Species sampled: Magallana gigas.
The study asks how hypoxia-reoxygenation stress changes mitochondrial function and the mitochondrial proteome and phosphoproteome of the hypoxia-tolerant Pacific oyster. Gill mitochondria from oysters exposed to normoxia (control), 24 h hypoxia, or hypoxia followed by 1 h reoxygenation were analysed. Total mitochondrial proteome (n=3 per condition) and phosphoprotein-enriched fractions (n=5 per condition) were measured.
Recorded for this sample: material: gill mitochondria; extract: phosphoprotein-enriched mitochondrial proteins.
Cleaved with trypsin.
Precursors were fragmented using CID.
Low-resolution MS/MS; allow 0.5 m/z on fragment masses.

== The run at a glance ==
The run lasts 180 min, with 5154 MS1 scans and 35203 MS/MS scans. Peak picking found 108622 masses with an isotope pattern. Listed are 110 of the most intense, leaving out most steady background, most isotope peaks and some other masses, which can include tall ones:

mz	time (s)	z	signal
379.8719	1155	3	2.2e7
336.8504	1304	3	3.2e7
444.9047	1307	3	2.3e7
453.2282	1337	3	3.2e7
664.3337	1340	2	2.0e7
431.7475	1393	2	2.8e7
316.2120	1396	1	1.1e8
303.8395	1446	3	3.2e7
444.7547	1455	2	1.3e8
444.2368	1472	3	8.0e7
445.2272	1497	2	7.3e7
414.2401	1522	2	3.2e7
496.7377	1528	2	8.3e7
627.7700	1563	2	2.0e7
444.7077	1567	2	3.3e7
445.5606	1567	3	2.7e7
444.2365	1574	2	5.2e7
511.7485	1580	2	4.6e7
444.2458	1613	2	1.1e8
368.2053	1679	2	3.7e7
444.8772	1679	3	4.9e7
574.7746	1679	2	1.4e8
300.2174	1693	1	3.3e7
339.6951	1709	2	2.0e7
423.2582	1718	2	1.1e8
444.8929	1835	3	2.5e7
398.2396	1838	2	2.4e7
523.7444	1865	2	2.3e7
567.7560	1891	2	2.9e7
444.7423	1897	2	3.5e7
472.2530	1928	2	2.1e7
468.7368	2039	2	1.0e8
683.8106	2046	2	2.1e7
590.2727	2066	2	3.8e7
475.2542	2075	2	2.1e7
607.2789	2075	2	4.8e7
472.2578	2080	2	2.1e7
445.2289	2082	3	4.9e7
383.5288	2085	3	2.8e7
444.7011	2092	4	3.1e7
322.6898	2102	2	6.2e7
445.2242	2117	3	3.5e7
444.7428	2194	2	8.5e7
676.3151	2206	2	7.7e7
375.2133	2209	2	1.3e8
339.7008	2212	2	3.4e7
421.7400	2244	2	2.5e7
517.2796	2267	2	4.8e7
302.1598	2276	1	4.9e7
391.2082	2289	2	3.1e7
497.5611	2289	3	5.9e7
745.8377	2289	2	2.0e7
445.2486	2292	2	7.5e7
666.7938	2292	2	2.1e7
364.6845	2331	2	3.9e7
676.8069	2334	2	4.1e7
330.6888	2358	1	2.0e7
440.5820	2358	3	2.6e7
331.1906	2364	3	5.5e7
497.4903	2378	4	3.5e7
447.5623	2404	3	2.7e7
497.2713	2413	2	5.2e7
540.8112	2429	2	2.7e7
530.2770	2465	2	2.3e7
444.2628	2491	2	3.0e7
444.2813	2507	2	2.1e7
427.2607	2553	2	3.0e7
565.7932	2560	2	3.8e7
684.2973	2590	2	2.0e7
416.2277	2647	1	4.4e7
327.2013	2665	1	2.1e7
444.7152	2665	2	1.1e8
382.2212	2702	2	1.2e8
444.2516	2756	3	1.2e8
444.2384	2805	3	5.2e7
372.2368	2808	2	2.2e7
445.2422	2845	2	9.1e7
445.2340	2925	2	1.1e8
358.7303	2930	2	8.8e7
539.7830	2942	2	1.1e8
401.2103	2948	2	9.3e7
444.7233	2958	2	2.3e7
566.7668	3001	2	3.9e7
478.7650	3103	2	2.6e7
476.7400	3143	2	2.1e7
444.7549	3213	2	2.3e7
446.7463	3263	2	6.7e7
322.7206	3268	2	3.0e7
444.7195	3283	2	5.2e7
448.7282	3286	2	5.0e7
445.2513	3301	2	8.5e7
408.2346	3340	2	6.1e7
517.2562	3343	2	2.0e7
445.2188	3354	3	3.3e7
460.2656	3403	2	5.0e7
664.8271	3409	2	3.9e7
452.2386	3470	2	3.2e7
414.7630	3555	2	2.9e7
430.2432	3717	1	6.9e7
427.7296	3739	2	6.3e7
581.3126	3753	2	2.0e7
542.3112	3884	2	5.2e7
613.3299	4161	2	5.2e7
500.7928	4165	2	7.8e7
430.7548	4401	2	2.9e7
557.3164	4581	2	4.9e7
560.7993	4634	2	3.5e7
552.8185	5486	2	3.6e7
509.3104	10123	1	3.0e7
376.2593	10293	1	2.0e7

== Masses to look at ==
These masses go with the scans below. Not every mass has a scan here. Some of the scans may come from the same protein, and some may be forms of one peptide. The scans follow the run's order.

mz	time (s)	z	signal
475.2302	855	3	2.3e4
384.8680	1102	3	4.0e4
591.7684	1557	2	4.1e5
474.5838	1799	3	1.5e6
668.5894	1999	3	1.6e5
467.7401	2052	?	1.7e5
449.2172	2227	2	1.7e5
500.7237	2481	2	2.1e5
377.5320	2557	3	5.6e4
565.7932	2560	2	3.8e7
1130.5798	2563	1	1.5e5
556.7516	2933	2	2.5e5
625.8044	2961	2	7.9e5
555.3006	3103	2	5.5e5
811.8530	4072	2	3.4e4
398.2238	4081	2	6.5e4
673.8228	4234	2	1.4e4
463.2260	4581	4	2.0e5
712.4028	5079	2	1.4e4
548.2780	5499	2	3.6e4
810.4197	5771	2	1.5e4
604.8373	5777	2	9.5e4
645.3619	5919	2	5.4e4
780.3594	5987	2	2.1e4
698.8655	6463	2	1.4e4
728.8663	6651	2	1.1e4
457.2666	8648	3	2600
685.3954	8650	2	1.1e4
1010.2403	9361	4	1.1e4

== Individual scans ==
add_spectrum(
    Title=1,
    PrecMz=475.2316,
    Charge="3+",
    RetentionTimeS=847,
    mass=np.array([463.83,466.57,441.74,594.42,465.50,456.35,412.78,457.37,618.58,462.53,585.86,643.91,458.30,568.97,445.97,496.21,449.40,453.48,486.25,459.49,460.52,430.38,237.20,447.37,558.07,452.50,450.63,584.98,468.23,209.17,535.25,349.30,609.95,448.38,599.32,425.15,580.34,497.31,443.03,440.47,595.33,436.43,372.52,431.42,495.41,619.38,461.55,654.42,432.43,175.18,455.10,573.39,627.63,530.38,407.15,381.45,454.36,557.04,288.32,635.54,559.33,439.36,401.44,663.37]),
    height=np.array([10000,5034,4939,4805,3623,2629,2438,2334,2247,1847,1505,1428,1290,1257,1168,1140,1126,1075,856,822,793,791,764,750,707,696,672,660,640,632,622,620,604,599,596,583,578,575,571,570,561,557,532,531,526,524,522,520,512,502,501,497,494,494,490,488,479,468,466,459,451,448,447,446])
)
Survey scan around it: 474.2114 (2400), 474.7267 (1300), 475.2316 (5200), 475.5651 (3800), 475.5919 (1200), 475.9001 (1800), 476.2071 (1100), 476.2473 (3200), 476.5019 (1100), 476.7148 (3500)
Putative IDs: {"HVGATNMNLHSSR": "99%"}
Peak identities: b_2 = 237.20, y_3 = 349.30, y_4 = 486.25, b_6 = 580.34, y_11 2+ = 594.42, y_5 = 599.32, y_12 2+ = 643.91

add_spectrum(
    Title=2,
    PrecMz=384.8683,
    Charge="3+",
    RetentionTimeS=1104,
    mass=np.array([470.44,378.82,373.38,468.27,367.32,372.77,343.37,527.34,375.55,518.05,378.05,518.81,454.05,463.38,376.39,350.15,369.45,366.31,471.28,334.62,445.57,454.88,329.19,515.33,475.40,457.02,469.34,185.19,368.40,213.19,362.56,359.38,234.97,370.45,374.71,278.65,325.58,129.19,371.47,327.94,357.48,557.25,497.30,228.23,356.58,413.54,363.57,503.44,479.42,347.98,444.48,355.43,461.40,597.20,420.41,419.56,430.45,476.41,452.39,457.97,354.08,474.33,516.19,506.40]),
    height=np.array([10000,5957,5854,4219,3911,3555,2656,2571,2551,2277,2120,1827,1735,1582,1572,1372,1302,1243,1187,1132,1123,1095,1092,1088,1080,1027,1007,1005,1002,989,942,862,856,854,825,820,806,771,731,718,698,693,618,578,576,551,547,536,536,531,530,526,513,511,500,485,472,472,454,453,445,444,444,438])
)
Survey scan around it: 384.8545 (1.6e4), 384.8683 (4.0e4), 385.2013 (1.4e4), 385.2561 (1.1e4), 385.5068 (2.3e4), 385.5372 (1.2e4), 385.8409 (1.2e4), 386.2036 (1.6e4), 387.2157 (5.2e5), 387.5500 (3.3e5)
Putative IDs: {"VKVNDETYGK": "99%"}
Peak identities: b_2 = 228.23, b_5 2+ = 278.65, b_6 2+ = 343.37, y_3-NH3 = 350.15, y_3 = 367.32, y_3 isotope = 368.40, parent-H2O 3+ = 378.82, y_8 2+ = 463.38, y_4 = 468.27, y_4 isotope = 469.34, b_8 2+ = 475.40, y_9 2+ = 527.34, y_5 = 597.20

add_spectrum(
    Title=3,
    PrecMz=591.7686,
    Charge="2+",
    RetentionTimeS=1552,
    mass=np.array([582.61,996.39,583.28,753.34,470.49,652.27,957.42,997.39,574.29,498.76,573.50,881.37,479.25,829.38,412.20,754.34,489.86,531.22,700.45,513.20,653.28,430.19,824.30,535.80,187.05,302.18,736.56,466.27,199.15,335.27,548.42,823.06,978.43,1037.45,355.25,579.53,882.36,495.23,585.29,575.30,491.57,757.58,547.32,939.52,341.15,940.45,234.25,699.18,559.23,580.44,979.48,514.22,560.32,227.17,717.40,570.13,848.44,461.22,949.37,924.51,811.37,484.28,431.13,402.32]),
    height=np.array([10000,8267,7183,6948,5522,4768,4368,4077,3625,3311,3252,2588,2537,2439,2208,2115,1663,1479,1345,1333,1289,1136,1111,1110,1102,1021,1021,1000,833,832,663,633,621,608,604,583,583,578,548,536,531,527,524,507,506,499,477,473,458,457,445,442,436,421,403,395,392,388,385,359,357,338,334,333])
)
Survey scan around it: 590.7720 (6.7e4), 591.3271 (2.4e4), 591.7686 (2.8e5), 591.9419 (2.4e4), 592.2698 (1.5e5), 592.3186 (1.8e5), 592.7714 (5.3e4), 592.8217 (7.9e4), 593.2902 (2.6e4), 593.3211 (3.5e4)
Putative IDs: {"SVN(+0.98)GATGEMTSK": "99%"}
Peak identities: b_2 = 187.05, y_2 = 234.25, b_3 = 302.18, y_3 = 335.27, b_4-H2O = 341.15, a_5 = 402.32, b_5-H2O = 412.20, b_5 = 430.19, b_5 isotope = 431.13, y_4 = 466.27, y_10-H2O 2+ = 489.86, y_10 2+ = 498.76, b_6-H2O = 513.20, b_6 = 531.22, y_11 2+ = 548.42, b_7-H2O = 570.13, parent-H2O 2+ = 582.61, y_6 = 652.27, y_6 isotope = 653.28, b_8-H2O = 699.18, b_8 = 717.40, y_7 = 753.34, y_7 isotope = 754.34, y_8 = 824.30, b_9 = 848.44, y_9 = 881.37, y_9 isotope = 882.36, b_10 = 949.37, y_10-H2O = 978.43, y_10-H2O isotope = 979.48, y_10 = 996.39, y_10 isotope = 997.39

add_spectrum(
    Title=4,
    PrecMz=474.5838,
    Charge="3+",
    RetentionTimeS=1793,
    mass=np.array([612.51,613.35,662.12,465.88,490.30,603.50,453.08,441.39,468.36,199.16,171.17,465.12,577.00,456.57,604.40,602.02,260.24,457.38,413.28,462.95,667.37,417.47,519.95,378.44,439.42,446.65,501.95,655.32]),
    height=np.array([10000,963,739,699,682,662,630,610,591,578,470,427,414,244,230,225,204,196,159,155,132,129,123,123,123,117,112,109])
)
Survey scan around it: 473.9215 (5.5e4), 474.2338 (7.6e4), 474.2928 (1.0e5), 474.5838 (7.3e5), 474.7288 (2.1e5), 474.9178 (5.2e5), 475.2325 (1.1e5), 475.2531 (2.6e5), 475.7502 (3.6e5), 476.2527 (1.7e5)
Putative IDs: {"VVANNKESYELR": "99%"}
Peak identities: a_2 = 171.17, b_2 = 199.16, y_9 2+ = 577.00, y_10-H2O 2+ = 603.50, y_10 2+ = 612.51, y_11 2+ = 662.12

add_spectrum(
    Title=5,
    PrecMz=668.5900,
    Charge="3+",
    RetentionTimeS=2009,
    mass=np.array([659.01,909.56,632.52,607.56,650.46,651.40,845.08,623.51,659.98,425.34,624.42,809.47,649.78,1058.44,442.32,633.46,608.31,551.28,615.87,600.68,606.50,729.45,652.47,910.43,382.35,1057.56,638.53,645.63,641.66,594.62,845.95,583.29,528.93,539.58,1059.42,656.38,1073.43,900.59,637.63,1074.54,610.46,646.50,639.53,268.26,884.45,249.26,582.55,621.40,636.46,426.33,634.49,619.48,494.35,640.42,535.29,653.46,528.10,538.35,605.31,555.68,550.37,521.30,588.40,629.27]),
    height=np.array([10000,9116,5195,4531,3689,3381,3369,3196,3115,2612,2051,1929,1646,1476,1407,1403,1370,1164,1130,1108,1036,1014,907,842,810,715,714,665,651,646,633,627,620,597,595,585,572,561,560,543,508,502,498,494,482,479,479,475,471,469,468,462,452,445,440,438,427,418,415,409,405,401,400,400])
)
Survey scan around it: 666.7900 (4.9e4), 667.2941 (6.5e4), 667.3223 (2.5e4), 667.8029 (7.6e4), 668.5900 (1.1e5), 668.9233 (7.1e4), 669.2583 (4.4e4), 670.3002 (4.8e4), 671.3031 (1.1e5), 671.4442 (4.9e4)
Putative IDs: unassigned

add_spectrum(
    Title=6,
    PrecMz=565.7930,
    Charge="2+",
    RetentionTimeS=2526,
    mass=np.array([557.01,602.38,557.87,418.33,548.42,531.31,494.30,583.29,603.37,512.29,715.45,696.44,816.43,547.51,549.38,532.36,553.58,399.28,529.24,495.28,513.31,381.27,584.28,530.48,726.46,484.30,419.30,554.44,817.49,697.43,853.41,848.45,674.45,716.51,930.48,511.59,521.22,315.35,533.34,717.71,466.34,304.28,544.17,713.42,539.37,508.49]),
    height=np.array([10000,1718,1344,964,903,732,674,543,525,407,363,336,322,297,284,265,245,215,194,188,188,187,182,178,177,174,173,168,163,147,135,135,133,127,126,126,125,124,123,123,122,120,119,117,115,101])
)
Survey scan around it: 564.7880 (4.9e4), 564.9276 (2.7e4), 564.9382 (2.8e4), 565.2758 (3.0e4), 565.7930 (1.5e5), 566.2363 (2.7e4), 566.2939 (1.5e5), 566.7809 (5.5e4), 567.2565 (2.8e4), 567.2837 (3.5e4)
Putative IDs: {"QGETLAINER": "99%"}
Peak identities: b_4-NH3 = 399.28, y_3 = 418.33, y_3 isotope = 419.30, b_5-NH3 = 512.29, y_4 = 531.31, y_4 isotope = 532.36, parent-H2O 2+ = 557.01, b_6-NH3 = 583.29, y_5 = 602.38, y_5 isotope = 603.37, b_7-NH3 = 696.44, y_6 = 715.45, y_6 isotope = 716.51, y_7 = 816.43, y_7 isotope = 817.49

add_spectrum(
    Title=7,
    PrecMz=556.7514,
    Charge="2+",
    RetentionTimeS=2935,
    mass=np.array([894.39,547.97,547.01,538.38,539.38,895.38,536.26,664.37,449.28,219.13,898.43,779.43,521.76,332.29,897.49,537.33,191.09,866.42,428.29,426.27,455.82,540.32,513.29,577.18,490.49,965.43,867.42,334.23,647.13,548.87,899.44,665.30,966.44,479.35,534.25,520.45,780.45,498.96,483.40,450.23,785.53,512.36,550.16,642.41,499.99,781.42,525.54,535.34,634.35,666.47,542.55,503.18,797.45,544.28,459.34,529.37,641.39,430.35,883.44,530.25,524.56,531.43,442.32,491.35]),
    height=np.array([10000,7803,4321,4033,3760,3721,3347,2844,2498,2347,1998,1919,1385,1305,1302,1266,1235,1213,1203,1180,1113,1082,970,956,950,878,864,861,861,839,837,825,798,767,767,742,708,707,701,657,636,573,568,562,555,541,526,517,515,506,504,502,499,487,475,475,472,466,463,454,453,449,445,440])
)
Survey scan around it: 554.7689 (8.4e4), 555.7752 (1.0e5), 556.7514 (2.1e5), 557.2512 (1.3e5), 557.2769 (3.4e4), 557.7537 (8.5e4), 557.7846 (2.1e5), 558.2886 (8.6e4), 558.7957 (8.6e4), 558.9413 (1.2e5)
Putative IDs: {"FADDQGFGGAK": "99%"}
Peak identities: a_2 = 191.09, b_2 = 219.13, y_4 = 332.29, b_3 = 334.23, b_4 = 449.28, b_4 isotope = 450.23, y_5 = 479.35, y_10 2+ = 483.40, y_6 = 536.26, y_6 isotope = 537.33, parent-H2O 2+ = 547.97, b_5 = 577.18, b_6 = 634.35, y_7 = 664.37, y_7 isotope = 665.30, y_8 = 779.43, y_8 isotope = 780.45, y_9 = 894.39, y_10 = 965.43, b_10 = 966.44

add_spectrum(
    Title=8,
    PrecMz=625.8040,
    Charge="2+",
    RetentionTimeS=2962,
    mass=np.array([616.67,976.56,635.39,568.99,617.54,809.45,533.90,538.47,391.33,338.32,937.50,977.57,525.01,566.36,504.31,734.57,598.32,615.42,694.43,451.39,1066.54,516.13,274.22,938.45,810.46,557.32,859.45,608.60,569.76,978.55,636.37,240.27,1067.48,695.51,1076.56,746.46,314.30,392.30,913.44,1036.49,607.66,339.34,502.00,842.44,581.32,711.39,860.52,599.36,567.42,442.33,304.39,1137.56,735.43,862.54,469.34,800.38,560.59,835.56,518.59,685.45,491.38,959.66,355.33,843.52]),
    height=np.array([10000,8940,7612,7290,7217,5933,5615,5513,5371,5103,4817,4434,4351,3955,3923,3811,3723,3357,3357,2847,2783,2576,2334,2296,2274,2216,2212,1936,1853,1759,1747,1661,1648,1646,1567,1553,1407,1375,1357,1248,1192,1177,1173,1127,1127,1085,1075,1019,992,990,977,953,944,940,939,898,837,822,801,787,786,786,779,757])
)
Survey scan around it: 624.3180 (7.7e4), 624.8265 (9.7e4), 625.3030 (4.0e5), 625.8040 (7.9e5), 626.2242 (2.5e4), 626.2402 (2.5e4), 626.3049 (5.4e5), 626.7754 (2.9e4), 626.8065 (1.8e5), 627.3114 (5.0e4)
Putative IDs: {"LAEQDQDLYR": "99%"}
Peak identities: b_3 = 314.30, y_2 = 338.32, b_4 = 442.33, y_3 = 451.39, y_7 2+ = 469.34, y_8 2+ = 533.90, b_5 = 557.32, y_4 = 566.36, y_4 isotope = 567.42, parent-H2O 2+ = 616.67, b_6 = 685.45, y_5 = 694.43, y_5 isotope = 695.51, b_7 = 800.38, y_6 = 809.45, y_6 isotope = 810.46, b_8 = 913.44, y_7 = 937.50, y_7 isotope = 938.45, y_8 = 1066.54, y_8 isotope = 1067.48, b_9 = 1076.56, y_9 = 1137.56

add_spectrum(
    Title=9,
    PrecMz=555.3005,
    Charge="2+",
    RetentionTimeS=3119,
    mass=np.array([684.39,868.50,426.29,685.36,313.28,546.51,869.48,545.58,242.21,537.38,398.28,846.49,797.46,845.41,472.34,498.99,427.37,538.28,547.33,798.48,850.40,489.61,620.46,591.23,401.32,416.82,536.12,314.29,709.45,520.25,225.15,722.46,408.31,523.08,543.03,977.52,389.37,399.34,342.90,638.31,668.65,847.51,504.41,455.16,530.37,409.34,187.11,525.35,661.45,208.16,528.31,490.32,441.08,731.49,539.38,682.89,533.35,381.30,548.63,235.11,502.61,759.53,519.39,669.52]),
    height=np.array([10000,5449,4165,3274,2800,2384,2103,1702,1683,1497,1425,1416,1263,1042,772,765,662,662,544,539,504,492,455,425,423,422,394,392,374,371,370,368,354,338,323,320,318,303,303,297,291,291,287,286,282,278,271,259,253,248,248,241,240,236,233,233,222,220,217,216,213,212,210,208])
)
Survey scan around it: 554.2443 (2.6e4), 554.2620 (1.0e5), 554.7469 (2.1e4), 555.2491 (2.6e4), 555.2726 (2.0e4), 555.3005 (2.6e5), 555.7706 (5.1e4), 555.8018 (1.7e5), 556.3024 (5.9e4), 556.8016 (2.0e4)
Putative IDs: {"IQALPDAPER": "99%"}
Peak identities: b_2-NH3 = 225.15, b_2 = 242.21, b_3 = 313.28, a_4 = 398.28, y_3 = 401.32, b_4-H2O = 408.31, b_4 = 426.29, b_4 isotope = 427.37, y_4 = 472.34, parent-H2O 2+ = 546.51, b_6-H2O = 620.46, y_6 = 684.39, y_6 isotope = 685.36, b_7 = 709.45, y_7 = 797.46, y_7 isotope = 798.48, y_8-H2O = 850.40, y_8 = 868.50, y_8 isotope = 869.48

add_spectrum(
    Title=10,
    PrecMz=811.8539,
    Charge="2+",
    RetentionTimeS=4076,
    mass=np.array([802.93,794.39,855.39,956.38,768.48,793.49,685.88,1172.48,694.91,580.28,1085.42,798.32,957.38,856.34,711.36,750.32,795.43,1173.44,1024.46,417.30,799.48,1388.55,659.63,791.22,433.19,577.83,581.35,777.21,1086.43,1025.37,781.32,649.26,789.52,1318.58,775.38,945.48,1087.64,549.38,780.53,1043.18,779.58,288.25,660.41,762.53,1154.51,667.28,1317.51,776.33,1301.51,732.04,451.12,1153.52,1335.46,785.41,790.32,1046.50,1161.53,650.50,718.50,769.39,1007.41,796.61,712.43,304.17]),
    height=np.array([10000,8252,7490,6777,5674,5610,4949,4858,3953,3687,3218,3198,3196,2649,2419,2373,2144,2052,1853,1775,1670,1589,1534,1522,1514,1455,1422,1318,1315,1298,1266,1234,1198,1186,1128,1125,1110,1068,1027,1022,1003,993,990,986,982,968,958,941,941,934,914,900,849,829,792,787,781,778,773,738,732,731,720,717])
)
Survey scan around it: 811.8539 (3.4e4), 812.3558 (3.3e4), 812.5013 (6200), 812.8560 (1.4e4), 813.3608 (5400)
Putative IDs: {"YASESETGSMYELR": "99%"}
Peak identities: y_2 = 288.25, b_3-H2O = 304.17, y_3 = 417.30, b_4-H2O = 433.19, b_4 = 451.12, y_4 = 580.28, y_4 isotope = 581.35, b_6-H2O = 649.26, b_6 = 667.28, y_12-H2O 2+ = 685.88, y_12 2+ = 694.91, y_5 = 711.36, y_5 isotope = 712.43, b_7-H2O = 750.32, y_6-NH3 = 781.32, y_6 = 798.32, y_6 isotope = 799.48, parent-H2O 2+ = 802.93, y_7 = 855.39, y_7 isotope = 856.34, y_8 = 956.38, y_8 isotope = 957.38, y_9 = 1085.42, y_9 isotope = 1086.43, y_10-H2O = 1154.51, y_10 = 1172.48, y_10 isotope = 1173.44, y_11 = 1301.51, b_12-H2O = 1317.51, b_12 = 1335.46, y_12 = 1388.55

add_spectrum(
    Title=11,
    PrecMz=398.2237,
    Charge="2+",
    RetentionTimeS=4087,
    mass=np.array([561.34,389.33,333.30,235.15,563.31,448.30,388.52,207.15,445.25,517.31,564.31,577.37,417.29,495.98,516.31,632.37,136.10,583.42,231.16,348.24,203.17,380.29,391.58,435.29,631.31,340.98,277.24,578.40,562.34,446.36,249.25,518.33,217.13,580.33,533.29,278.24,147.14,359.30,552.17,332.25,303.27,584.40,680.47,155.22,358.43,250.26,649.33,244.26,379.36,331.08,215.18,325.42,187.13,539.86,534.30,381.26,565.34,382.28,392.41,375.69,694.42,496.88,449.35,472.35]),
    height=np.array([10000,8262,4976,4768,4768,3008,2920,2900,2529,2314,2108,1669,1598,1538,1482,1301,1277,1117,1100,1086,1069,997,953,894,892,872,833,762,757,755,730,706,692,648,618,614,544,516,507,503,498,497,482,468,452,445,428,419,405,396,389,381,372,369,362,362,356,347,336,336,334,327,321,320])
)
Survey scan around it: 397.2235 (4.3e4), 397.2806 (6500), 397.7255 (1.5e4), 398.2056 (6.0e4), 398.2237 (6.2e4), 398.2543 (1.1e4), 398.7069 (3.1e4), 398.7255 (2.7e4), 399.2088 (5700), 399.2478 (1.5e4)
Putative IDs: {"YAIGFPK": "99%"}
Peak identities: y_1 = 147.14, a_2 = 207.15, b_2-H2O = 217.13, b_2 = 235.15, y_2 = 244.26, b_3 = 348.24, parent-H2O 2+ = 389.33, y_4 = 448.30, y_4 isotope = 449.35, y_5 = 561.34, y_5 isotope = 562.34, b_6-H2O = 631.31, y_6 = 632.37, b_6 = 649.33

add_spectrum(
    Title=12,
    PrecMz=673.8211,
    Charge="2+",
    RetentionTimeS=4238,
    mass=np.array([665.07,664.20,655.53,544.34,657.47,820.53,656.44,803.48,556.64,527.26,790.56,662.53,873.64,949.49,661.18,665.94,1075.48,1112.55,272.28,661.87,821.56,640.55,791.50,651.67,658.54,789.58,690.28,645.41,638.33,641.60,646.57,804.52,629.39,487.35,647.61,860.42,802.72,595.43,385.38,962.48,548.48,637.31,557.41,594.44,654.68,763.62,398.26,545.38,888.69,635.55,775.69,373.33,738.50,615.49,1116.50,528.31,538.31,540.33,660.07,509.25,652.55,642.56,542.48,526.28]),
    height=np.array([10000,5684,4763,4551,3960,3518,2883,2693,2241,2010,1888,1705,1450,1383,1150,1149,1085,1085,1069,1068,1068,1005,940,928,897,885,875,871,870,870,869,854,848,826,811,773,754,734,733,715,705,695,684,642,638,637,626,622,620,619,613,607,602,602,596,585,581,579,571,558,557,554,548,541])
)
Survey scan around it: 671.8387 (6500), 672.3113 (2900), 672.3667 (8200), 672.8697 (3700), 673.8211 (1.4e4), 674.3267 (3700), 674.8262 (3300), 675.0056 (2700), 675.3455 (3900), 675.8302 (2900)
Putative IDs: {"YAYEYLGNTPR": "99%"}
Peak identities: y_2 = 272.28, y_3 = 373.33, b_3 = 398.26, y_4 = 487.35, b_4-H2O = 509.25, y_5-H2O = 526.28, b_4 = 527.26, b_4 isotope = 528.31, y_5 = 544.34, y_5 isotope = 545.38, y_6 = 657.47, y_6 isotope = 658.54, parent-H2O 2+ = 665.07, b_5 = 690.28, b_6 or y_7-NH3 = 803.48, y_7 = 820.53, y_7 isotope = 821.56, b_7 = 860.42, y_8 = 949.49, b_9 = 1075.48, y_9 = 1112.55

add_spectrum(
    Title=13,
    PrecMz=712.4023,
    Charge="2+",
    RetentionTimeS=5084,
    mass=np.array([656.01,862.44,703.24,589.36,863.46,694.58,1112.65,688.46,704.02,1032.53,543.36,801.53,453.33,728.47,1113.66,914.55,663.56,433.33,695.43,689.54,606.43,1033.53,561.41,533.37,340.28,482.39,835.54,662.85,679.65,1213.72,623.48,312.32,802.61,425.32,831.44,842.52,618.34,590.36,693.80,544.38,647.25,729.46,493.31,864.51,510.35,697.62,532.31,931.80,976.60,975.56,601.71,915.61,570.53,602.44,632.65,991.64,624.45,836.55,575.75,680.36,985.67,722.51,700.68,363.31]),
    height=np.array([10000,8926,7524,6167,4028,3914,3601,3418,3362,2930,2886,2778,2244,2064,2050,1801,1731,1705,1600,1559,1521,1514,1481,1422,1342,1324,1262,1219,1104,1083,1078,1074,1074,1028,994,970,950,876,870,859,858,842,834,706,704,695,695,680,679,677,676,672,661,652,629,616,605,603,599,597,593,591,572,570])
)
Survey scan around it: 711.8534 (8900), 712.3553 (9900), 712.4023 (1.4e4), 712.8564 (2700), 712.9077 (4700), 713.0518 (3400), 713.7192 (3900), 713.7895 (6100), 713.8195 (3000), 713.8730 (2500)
Putative IDs: {"IPGGNALLVGVGGSGR": "99%"}
Peak identities: y_5 = 433.33, a_6 = 482.39, b_6-NH3 = 493.31, b_6 = 510.35, y_6 = 532.31, y_7 = 589.36, y_7 isotope = 590.36, b_7-NH3 = 606.43, b_7 = 623.48, y_15 2+ = 656.01, y_8 = 688.46, y_8 isotope = 689.54, parent-H2O 2+ = 703.24, y_9 = 801.53, y_9 isotope = 802.61, b_9 = 835.54, b_9 isotope = 836.55, y_10 = 914.55, y_10 isotope = 915.61, y_11 = 985.67, b_11 = 991.64, y_14 = 1213.72

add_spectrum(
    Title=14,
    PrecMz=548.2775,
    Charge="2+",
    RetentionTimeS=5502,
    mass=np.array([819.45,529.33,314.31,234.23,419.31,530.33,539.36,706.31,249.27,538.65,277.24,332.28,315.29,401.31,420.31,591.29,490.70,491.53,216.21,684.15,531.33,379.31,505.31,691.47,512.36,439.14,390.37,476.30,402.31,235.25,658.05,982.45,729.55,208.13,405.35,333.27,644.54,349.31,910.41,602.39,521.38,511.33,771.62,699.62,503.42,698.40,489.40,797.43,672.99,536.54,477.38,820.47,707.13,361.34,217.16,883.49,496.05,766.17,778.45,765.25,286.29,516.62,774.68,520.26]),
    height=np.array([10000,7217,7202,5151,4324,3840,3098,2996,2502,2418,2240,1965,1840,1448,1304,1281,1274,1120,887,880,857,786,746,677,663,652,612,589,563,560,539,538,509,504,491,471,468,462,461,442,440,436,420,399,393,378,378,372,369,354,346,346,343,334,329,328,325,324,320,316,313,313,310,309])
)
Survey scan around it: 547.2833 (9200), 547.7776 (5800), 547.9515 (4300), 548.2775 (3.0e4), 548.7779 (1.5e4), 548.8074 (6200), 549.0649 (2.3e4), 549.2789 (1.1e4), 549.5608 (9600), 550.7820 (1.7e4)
Putative IDs: {"LYLDWSGNK": "99%"}
Peak identities: a_2 = 249.27, b_2 = 277.24, b_3 = 390.37, y_7-H2O 2+ = 401.31, y_4 = 405.35, b_4 = 505.31, parent-H2O 2+ = 539.36, y_5 = 591.29, b_5 = 691.47, y_6 = 706.31, y_6 isotope = 707.13, b_6 = 778.45, y_7 = 819.45, y_7 isotope = 820.47, y_8 = 982.45

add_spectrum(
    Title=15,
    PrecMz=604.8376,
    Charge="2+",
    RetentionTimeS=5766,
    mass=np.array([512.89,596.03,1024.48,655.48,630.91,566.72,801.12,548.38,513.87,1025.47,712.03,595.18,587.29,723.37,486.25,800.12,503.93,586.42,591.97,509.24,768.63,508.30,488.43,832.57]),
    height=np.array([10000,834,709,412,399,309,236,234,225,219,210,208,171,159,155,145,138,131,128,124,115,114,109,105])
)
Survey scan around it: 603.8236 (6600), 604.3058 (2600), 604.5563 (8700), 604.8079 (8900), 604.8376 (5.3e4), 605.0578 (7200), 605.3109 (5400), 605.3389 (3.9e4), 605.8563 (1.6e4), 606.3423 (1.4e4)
Putative IDs: {"IAPGFLTTFNK": "99%"}
Peak identities: b_5 = 486.25, y_4 = 509.24, y_9 2+ = 512.89, y_10 2+ = 548.38, parent-H2O 2+ = 596.03, y_9 = 1024.48, y_9 isotope = 1025.47

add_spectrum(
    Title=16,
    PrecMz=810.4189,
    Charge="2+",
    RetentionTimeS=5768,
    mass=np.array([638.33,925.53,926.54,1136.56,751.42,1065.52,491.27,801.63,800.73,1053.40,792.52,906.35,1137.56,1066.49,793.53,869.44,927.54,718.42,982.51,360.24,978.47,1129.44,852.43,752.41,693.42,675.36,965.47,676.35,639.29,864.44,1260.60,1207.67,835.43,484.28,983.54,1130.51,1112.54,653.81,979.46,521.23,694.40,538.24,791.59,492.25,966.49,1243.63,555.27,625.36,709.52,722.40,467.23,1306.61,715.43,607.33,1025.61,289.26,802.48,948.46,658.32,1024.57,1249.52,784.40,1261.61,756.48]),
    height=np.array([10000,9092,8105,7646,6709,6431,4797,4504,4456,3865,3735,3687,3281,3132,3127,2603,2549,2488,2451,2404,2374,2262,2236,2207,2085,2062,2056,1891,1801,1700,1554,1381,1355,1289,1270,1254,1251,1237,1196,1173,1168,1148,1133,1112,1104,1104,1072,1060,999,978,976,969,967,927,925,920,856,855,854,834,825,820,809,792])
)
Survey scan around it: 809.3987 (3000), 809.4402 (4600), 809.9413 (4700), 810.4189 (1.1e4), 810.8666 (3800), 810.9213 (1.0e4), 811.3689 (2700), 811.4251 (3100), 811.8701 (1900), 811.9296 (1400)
Putative IDs: {"IANNAASNIIFMANR": "99%"}
Peak identities: y_2 = 289.26, y_3 = 360.24, b_5-NH3 = 467.23, b_5 = 484.28, y_4 = 491.27, y_4 isotope = 492.25, b_6-NH3 = 538.24, b_6 = 555.27, b_7-NH3 = 625.36, y_5 = 638.33, y_5 isotope = 639.29, y_13 2+ = 718.42, y_6 = 751.42, y_6 isotope = 752.41, b_8 = 756.48, parent-H2O 2+ = 801.63, b_9-NH3 = 852.43, y_7 = 864.44, b_9 = 869.44, b_10-NH3 = 965.47, b_10-NH3 isotope = 966.49, y_8 = 978.47, y_8 isotope = 979.46, b_10 = 982.51, b_10 isotope = 983.54, y_9 = 1065.52, y_9 isotope = 1066.49, b_11-NH3 = 1112.54, b_11 = 1129.44, b_11 isotope = 1130.51, y_10 = 1136.56, y_10 isotope = 1137.56, y_11 = 1207.67, b_12-NH3 = 1243.63, b_12 = 1260.60, b_12 isotope = 1261.61

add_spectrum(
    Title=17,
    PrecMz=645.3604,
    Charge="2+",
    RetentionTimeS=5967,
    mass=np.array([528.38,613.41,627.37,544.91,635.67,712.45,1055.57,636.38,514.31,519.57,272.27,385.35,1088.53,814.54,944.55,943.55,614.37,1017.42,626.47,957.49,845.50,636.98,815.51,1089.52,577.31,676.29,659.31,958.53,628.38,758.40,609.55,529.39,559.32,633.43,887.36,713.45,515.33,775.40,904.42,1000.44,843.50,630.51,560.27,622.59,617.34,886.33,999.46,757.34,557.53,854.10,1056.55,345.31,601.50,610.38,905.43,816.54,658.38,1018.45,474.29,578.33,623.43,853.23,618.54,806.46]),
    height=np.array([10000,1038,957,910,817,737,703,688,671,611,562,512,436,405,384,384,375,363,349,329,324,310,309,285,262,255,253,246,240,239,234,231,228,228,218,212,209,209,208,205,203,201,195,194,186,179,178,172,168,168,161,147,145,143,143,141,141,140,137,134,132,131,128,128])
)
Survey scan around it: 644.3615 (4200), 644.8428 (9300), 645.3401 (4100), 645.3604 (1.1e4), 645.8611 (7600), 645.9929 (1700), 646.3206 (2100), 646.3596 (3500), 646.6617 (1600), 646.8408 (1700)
Putative IDs: {"SFPLNTDVGVLK": "99%"}
Peak identities: y_10 2+ = 528.38, b_5 = 559.32, y_6-NH3 = 613.41, y_6-NH3 isotope = 614.37, y_6 = 630.51, parent-H2O 2+ = 636.38, b_7-NH3 = 758.40, b_7 = 775.40, y_8 = 845.50, y_10 = 1055.57, y_10 isotope = 1056.55

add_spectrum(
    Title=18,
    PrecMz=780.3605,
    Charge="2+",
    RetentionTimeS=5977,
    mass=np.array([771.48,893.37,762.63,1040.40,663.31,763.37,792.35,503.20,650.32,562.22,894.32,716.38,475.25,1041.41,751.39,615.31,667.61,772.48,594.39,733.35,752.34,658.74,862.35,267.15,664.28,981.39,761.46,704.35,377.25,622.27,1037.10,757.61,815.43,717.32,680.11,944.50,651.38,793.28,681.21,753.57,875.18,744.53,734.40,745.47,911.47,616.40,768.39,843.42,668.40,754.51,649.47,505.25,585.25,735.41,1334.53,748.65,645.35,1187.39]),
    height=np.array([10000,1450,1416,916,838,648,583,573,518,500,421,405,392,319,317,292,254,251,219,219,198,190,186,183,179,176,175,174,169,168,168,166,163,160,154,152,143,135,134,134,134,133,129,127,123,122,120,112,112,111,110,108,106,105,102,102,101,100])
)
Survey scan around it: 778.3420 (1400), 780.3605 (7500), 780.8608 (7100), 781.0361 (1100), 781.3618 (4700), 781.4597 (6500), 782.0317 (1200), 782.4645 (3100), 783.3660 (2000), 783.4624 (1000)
Putative IDs: {"QPFFFTETGQSDR": "99%"}
Peak identities: b_4-NH3 = 503.20, y_5 = 562.22, y_10 2+ = 594.39, b_5-NH3 = 650.32, b_5-NH3 isotope = 651.38, y_6 = 663.31, y_6 isotope = 664.28, y_12 2+ = 716.38, b_6-NH3 = 751.39, b_6-NH3 isotope = 752.34, parent-H2O 2+ = 771.48, y_7 = 792.35, y_7 isotope = 793.28, y_8 = 893.37, y_8 isotope = 894.32, y_9 = 1040.40, y_9 isotope = 1041.41

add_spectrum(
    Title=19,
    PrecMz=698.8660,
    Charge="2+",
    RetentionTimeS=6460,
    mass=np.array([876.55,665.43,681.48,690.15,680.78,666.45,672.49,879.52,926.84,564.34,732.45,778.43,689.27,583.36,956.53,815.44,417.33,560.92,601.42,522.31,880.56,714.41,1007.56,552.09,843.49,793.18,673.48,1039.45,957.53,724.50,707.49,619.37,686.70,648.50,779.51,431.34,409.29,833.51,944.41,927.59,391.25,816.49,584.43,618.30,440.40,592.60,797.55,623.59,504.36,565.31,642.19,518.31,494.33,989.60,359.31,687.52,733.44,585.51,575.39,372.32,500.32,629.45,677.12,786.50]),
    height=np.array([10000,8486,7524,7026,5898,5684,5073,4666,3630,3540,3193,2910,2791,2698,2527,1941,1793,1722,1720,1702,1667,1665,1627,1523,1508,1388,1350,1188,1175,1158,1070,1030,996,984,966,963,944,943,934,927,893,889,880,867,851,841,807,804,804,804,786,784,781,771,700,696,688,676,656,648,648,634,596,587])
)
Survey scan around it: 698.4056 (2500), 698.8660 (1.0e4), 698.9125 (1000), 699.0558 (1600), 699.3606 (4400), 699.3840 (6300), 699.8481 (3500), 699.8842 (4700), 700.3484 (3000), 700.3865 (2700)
Putative IDs: {"EFLQTLTFQNR": "99%"}
Peak identities: b_3-H2O = 372.32, y_3 = 417.33, y_7 2+ = 440.40, b_4-H2O = 500.32, y_8 2+ = 504.36, b_4 = 518.31, y_9 2+ = 560.92, y_4 = 564.34, y_4 isotope = 565.31, b_5-H2O = 601.42, b_5 = 619.37, y_5 = 665.43, parent-H2O 2+ = 690.15, b_6-H2O = 714.41, b_6 = 732.45, b_6 isotope = 733.44, y_6 = 778.43, y_6 isotope = 779.51, b_7-H2O = 815.44, b_7 = 833.51, y_7 = 879.52, y_7 isotope = 880.56, y_8-H2O = 989.60, y_8 = 1007.56

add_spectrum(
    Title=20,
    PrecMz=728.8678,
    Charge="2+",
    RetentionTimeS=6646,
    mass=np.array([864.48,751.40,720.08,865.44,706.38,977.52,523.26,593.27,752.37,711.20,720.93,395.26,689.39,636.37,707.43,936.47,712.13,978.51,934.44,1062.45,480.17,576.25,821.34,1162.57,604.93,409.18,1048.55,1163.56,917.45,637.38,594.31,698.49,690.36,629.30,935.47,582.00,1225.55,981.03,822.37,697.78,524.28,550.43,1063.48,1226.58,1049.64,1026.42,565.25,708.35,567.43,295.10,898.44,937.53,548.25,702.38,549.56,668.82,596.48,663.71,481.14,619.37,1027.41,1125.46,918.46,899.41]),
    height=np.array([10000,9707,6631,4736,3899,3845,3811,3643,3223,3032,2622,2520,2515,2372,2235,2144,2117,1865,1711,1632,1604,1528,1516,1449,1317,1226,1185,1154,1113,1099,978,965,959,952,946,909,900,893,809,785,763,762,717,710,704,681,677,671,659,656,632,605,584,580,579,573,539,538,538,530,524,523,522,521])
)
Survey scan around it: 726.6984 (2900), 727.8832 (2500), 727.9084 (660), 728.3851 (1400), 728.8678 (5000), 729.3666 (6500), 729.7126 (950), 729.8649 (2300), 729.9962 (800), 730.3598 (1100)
Putative IDs: {"MYNALLDIQYGR": "99%"}
Peak identities: b_2 = 295.10, y_3 = 395.26, b_3 = 409.18, b_4 = 480.17, b_4 isotope = 481.14, y_4 = 523.26, y_4 isotope = 524.28, a_5 = 565.25, b_5-NH3 = 576.25, y_10 2+ = 582.00, b_5 = 593.27, b_5 isotope = 594.31, y_5-NH3 = 619.37, y_5 = 636.37, y_5 isotope = 637.38, b_6-NH3 = 689.39, b_6-NH3 isotope = 690.36, b_6 = 706.38, b_6 isotope = 707.43, parent-H2O 2+ = 720.08, y_6 = 751.40, y_6 isotope = 752.37, b_7 = 821.34, b_7 isotope = 822.37, y_7 = 864.48, y_7 isotope = 865.44, b_8-NH3 = 917.45, b_8-NH3 isotope = 918.46, b_8 = 934.44, b_8 isotope = 935.47, y_8 = 977.52, y_8 isotope = 978.51, y_9 = 1048.55, y_9 isotope = 1049.64, b_9 = 1062.45, b_9 isotope = 1063.48, y_10 = 1162.57, y_10 isotope = 1163.56, b_10 = 1225.55, b_10 isotope = 1226.58

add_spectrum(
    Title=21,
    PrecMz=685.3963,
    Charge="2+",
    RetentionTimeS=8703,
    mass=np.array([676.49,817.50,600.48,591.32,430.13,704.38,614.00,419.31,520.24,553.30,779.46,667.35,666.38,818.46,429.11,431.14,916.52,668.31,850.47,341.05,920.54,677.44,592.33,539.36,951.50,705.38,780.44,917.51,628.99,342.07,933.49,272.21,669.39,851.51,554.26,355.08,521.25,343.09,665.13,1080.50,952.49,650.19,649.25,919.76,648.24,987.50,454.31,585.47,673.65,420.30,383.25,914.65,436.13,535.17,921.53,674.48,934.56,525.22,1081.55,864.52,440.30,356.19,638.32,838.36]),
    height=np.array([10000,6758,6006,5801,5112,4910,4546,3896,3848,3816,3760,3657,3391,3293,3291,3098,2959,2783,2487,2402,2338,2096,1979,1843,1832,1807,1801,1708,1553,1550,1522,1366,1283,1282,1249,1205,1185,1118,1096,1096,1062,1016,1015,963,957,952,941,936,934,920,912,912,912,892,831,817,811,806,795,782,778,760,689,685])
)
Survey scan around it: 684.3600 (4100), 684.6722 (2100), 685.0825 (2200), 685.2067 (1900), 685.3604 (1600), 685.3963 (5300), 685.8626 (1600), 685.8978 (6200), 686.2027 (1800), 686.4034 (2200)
Putative IDs: {"LGPDAVILATFPR": "99%"}
Peak identities: y_2 = 272.21, b_4 = 383.25, y_3 = 419.31, y_3 isotope = 420.30, b_5-H2O = 436.13, b_5 = 454.31, y_4 = 520.24, y_4 isotope = 521.25, b_6 = 553.30, b_6 isotope = 554.26, y_5 = 591.32, y_5 isotope = 592.33, y_11 2+ = 600.48, y_12 2+ = 628.99, a_7 = 638.32, b_7 = 666.38, parent-H2O 2+ = 676.49, y_6 = 704.38, y_6 isotope = 705.38, b_8 = 779.46, b_8 isotope = 780.44, y_7 = 817.50, y_7 isotope = 818.46, b_9 = 850.47, b_9 isotope = 851.51, y_8 = 916.52, y_8 isotope = 917.51, b_10-H2O = 933.49, b_10-H2O isotope = 934.56, b_10 = 951.50, b_10 isotope = 952.49, y_9 = 987.50

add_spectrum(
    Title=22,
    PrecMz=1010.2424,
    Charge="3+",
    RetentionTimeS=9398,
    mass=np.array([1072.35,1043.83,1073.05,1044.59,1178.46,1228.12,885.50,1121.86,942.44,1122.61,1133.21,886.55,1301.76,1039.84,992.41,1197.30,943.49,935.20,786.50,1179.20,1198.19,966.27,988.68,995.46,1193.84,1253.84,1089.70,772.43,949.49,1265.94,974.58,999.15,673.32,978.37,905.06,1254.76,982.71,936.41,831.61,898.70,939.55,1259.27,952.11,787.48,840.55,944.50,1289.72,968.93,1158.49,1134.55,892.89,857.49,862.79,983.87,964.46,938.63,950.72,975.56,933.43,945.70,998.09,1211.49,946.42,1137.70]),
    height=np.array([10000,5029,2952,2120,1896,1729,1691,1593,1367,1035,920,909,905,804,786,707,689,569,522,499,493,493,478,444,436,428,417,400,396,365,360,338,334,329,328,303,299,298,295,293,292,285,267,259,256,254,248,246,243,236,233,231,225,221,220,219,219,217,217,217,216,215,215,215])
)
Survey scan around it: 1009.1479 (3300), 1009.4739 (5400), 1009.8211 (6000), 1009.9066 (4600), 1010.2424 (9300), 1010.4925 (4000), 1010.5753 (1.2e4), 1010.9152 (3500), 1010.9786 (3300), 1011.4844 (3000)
Putative IDs: {"EALLFVLVGPVGAYYPTGLKPVSLLADPK as its M+1 isotope": "85%"}
Peak identities: b_6 = 673.32, b_7 = 786.50, b_7 isotope = 787.48, b_8 = 885.50, b_8 isotope = 886.55, y_9 = 939.55, b_9 = 942.44, b_9 isotope = 943.49, b_10 = 1039.84, y_20 2+ = 1043.83, y_21 2+ = 1072.35, y_22 2+ = 1121.86, y_23 2+ = 1178.46, y_24 2+ = 1228.12

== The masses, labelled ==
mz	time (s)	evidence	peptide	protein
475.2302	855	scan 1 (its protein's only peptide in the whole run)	HVGATNMNLHSSR	Kinesin-like protein (A0A8W8KN58) (rests on one peptide)
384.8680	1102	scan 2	VKVNDETYGK	Coatomer subunit delta (K1QLP5)
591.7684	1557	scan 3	SVN(+0.98)GATGEMTSK	PID domain-containing protein (A0A8W8K5I0)
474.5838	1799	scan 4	VVANNKESYELR	Large ribosomal subunit protein eL22 (A0A8W8JVI9)
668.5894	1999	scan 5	unlabelled	-
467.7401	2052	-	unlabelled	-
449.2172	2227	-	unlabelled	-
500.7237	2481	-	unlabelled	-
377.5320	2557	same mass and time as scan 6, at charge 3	QGETLAINER	Uncharacterized protein (A0A8W8JRV6)
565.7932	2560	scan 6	QGETLAINER	Uncharacterized protein (A0A8W8JRV6)
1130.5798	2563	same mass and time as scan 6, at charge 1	QGETLAINER	Uncharacterized protein (A0A8W8JRV6)
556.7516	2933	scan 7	FADDQGFGGAK	Dynein axonemal heavy chain 7 (K1QK11)
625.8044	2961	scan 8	LAEQDQDLYR	Uncharacterized protein (A0A8W8JRV6)
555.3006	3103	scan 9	IQALPDAPER	Sidoreflexin (A0A8W8IXI8)
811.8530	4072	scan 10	YASESETGSMYELR	Uncharacterized protein (K1QMR1)
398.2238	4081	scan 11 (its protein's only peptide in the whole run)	YAIGFPK	COR domain-containing protein (A0A8W8M049) (rests on one peptide)
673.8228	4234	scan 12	YAYEYLGNTPR	a variant or close relative of Dynein axonemal heavy chain 7 (K1QK11)
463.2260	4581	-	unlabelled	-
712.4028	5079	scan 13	IPGGNALLVGVGGSGR	a variant or close relative of Dynein axonemal heavy chain 7 (K1QK11)
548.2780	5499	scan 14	LYLDWSGNK	Dynein axonemal heavy chain 7 (K1QK11)
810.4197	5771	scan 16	IANNAASNIIFMANR	Metabotropic glutamate receptor 3 (K1RWX7)
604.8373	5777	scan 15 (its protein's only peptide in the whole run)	IAPGFLTTFNK	Mitochondrial ornithine transporter 1 (A0A8W8MQB9) (rests on one peptide)
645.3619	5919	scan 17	SFPLNTDVGVLK	Coatomer subunit delta (K1QLP5)
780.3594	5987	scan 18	QPFFFTETGQSDR	Metabotropic glutamate receptor 3 (K1RWX7)
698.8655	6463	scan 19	EFLQTLTFQNR	Metabotropic glutamate receptor 3 (K1RWX7)
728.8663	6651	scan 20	MYNALLDIQYGR	Branched-chain-amino-acid aminotransferase (A0A8W8N8Y6)
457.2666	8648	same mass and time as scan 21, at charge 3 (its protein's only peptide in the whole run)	LGPDAVILATFPR	Sulfotransferase domain-containing protein (A0A8W8IL35) (rests on one peptide)
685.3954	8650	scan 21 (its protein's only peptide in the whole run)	LGPDAVILATFPR	Sulfotransferase domain-containing protein (A0A8W8IL35) (rests on one peptide)
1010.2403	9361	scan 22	EALLFVLVGPVGAYYPTGLKPVSLLADPK as its M+1 isotope	Branched-chain-amino-acid aminotransferase (A0A8W8N8Y6)

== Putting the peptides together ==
- Scans 2 and 17: 2 peptides of Coatomer subunit delta (CGI_10023524, K1QLP5, Magallana gigas). These scans cover residues 612-621 and 661-672 of its 820 residues.
- Scans 6 and 8: 2 peptides of Uncharacterized protein (A0A8W8JRV6, Magallana gigas). These scans cover residues 239-248 and 507-516 of its 1062 residues.
- Scans 7, 12, 13 and 14: 4 peptides of Dynein axonemal heavy chain 7 (CGI_10014961, K1QK11, Magallana gigas) or of its close relatives.
- Scans 16, 18 and 19: 3 peptides of Metabotropic glutamate receptor 3 (CGI_10001665, K1RWX7, Magallana gigas). These scans cover residues 1277-1291, 1924-1936 and 2298-2308 of its 2847 residues.
- Scans 20 and 22: 2 peptides of Branched-chain-amino-acid aminotransferase (A0A8W8N8Y6, Magallana gigas). These scans cover residues 188-216 and 372-383 of its 393 residues.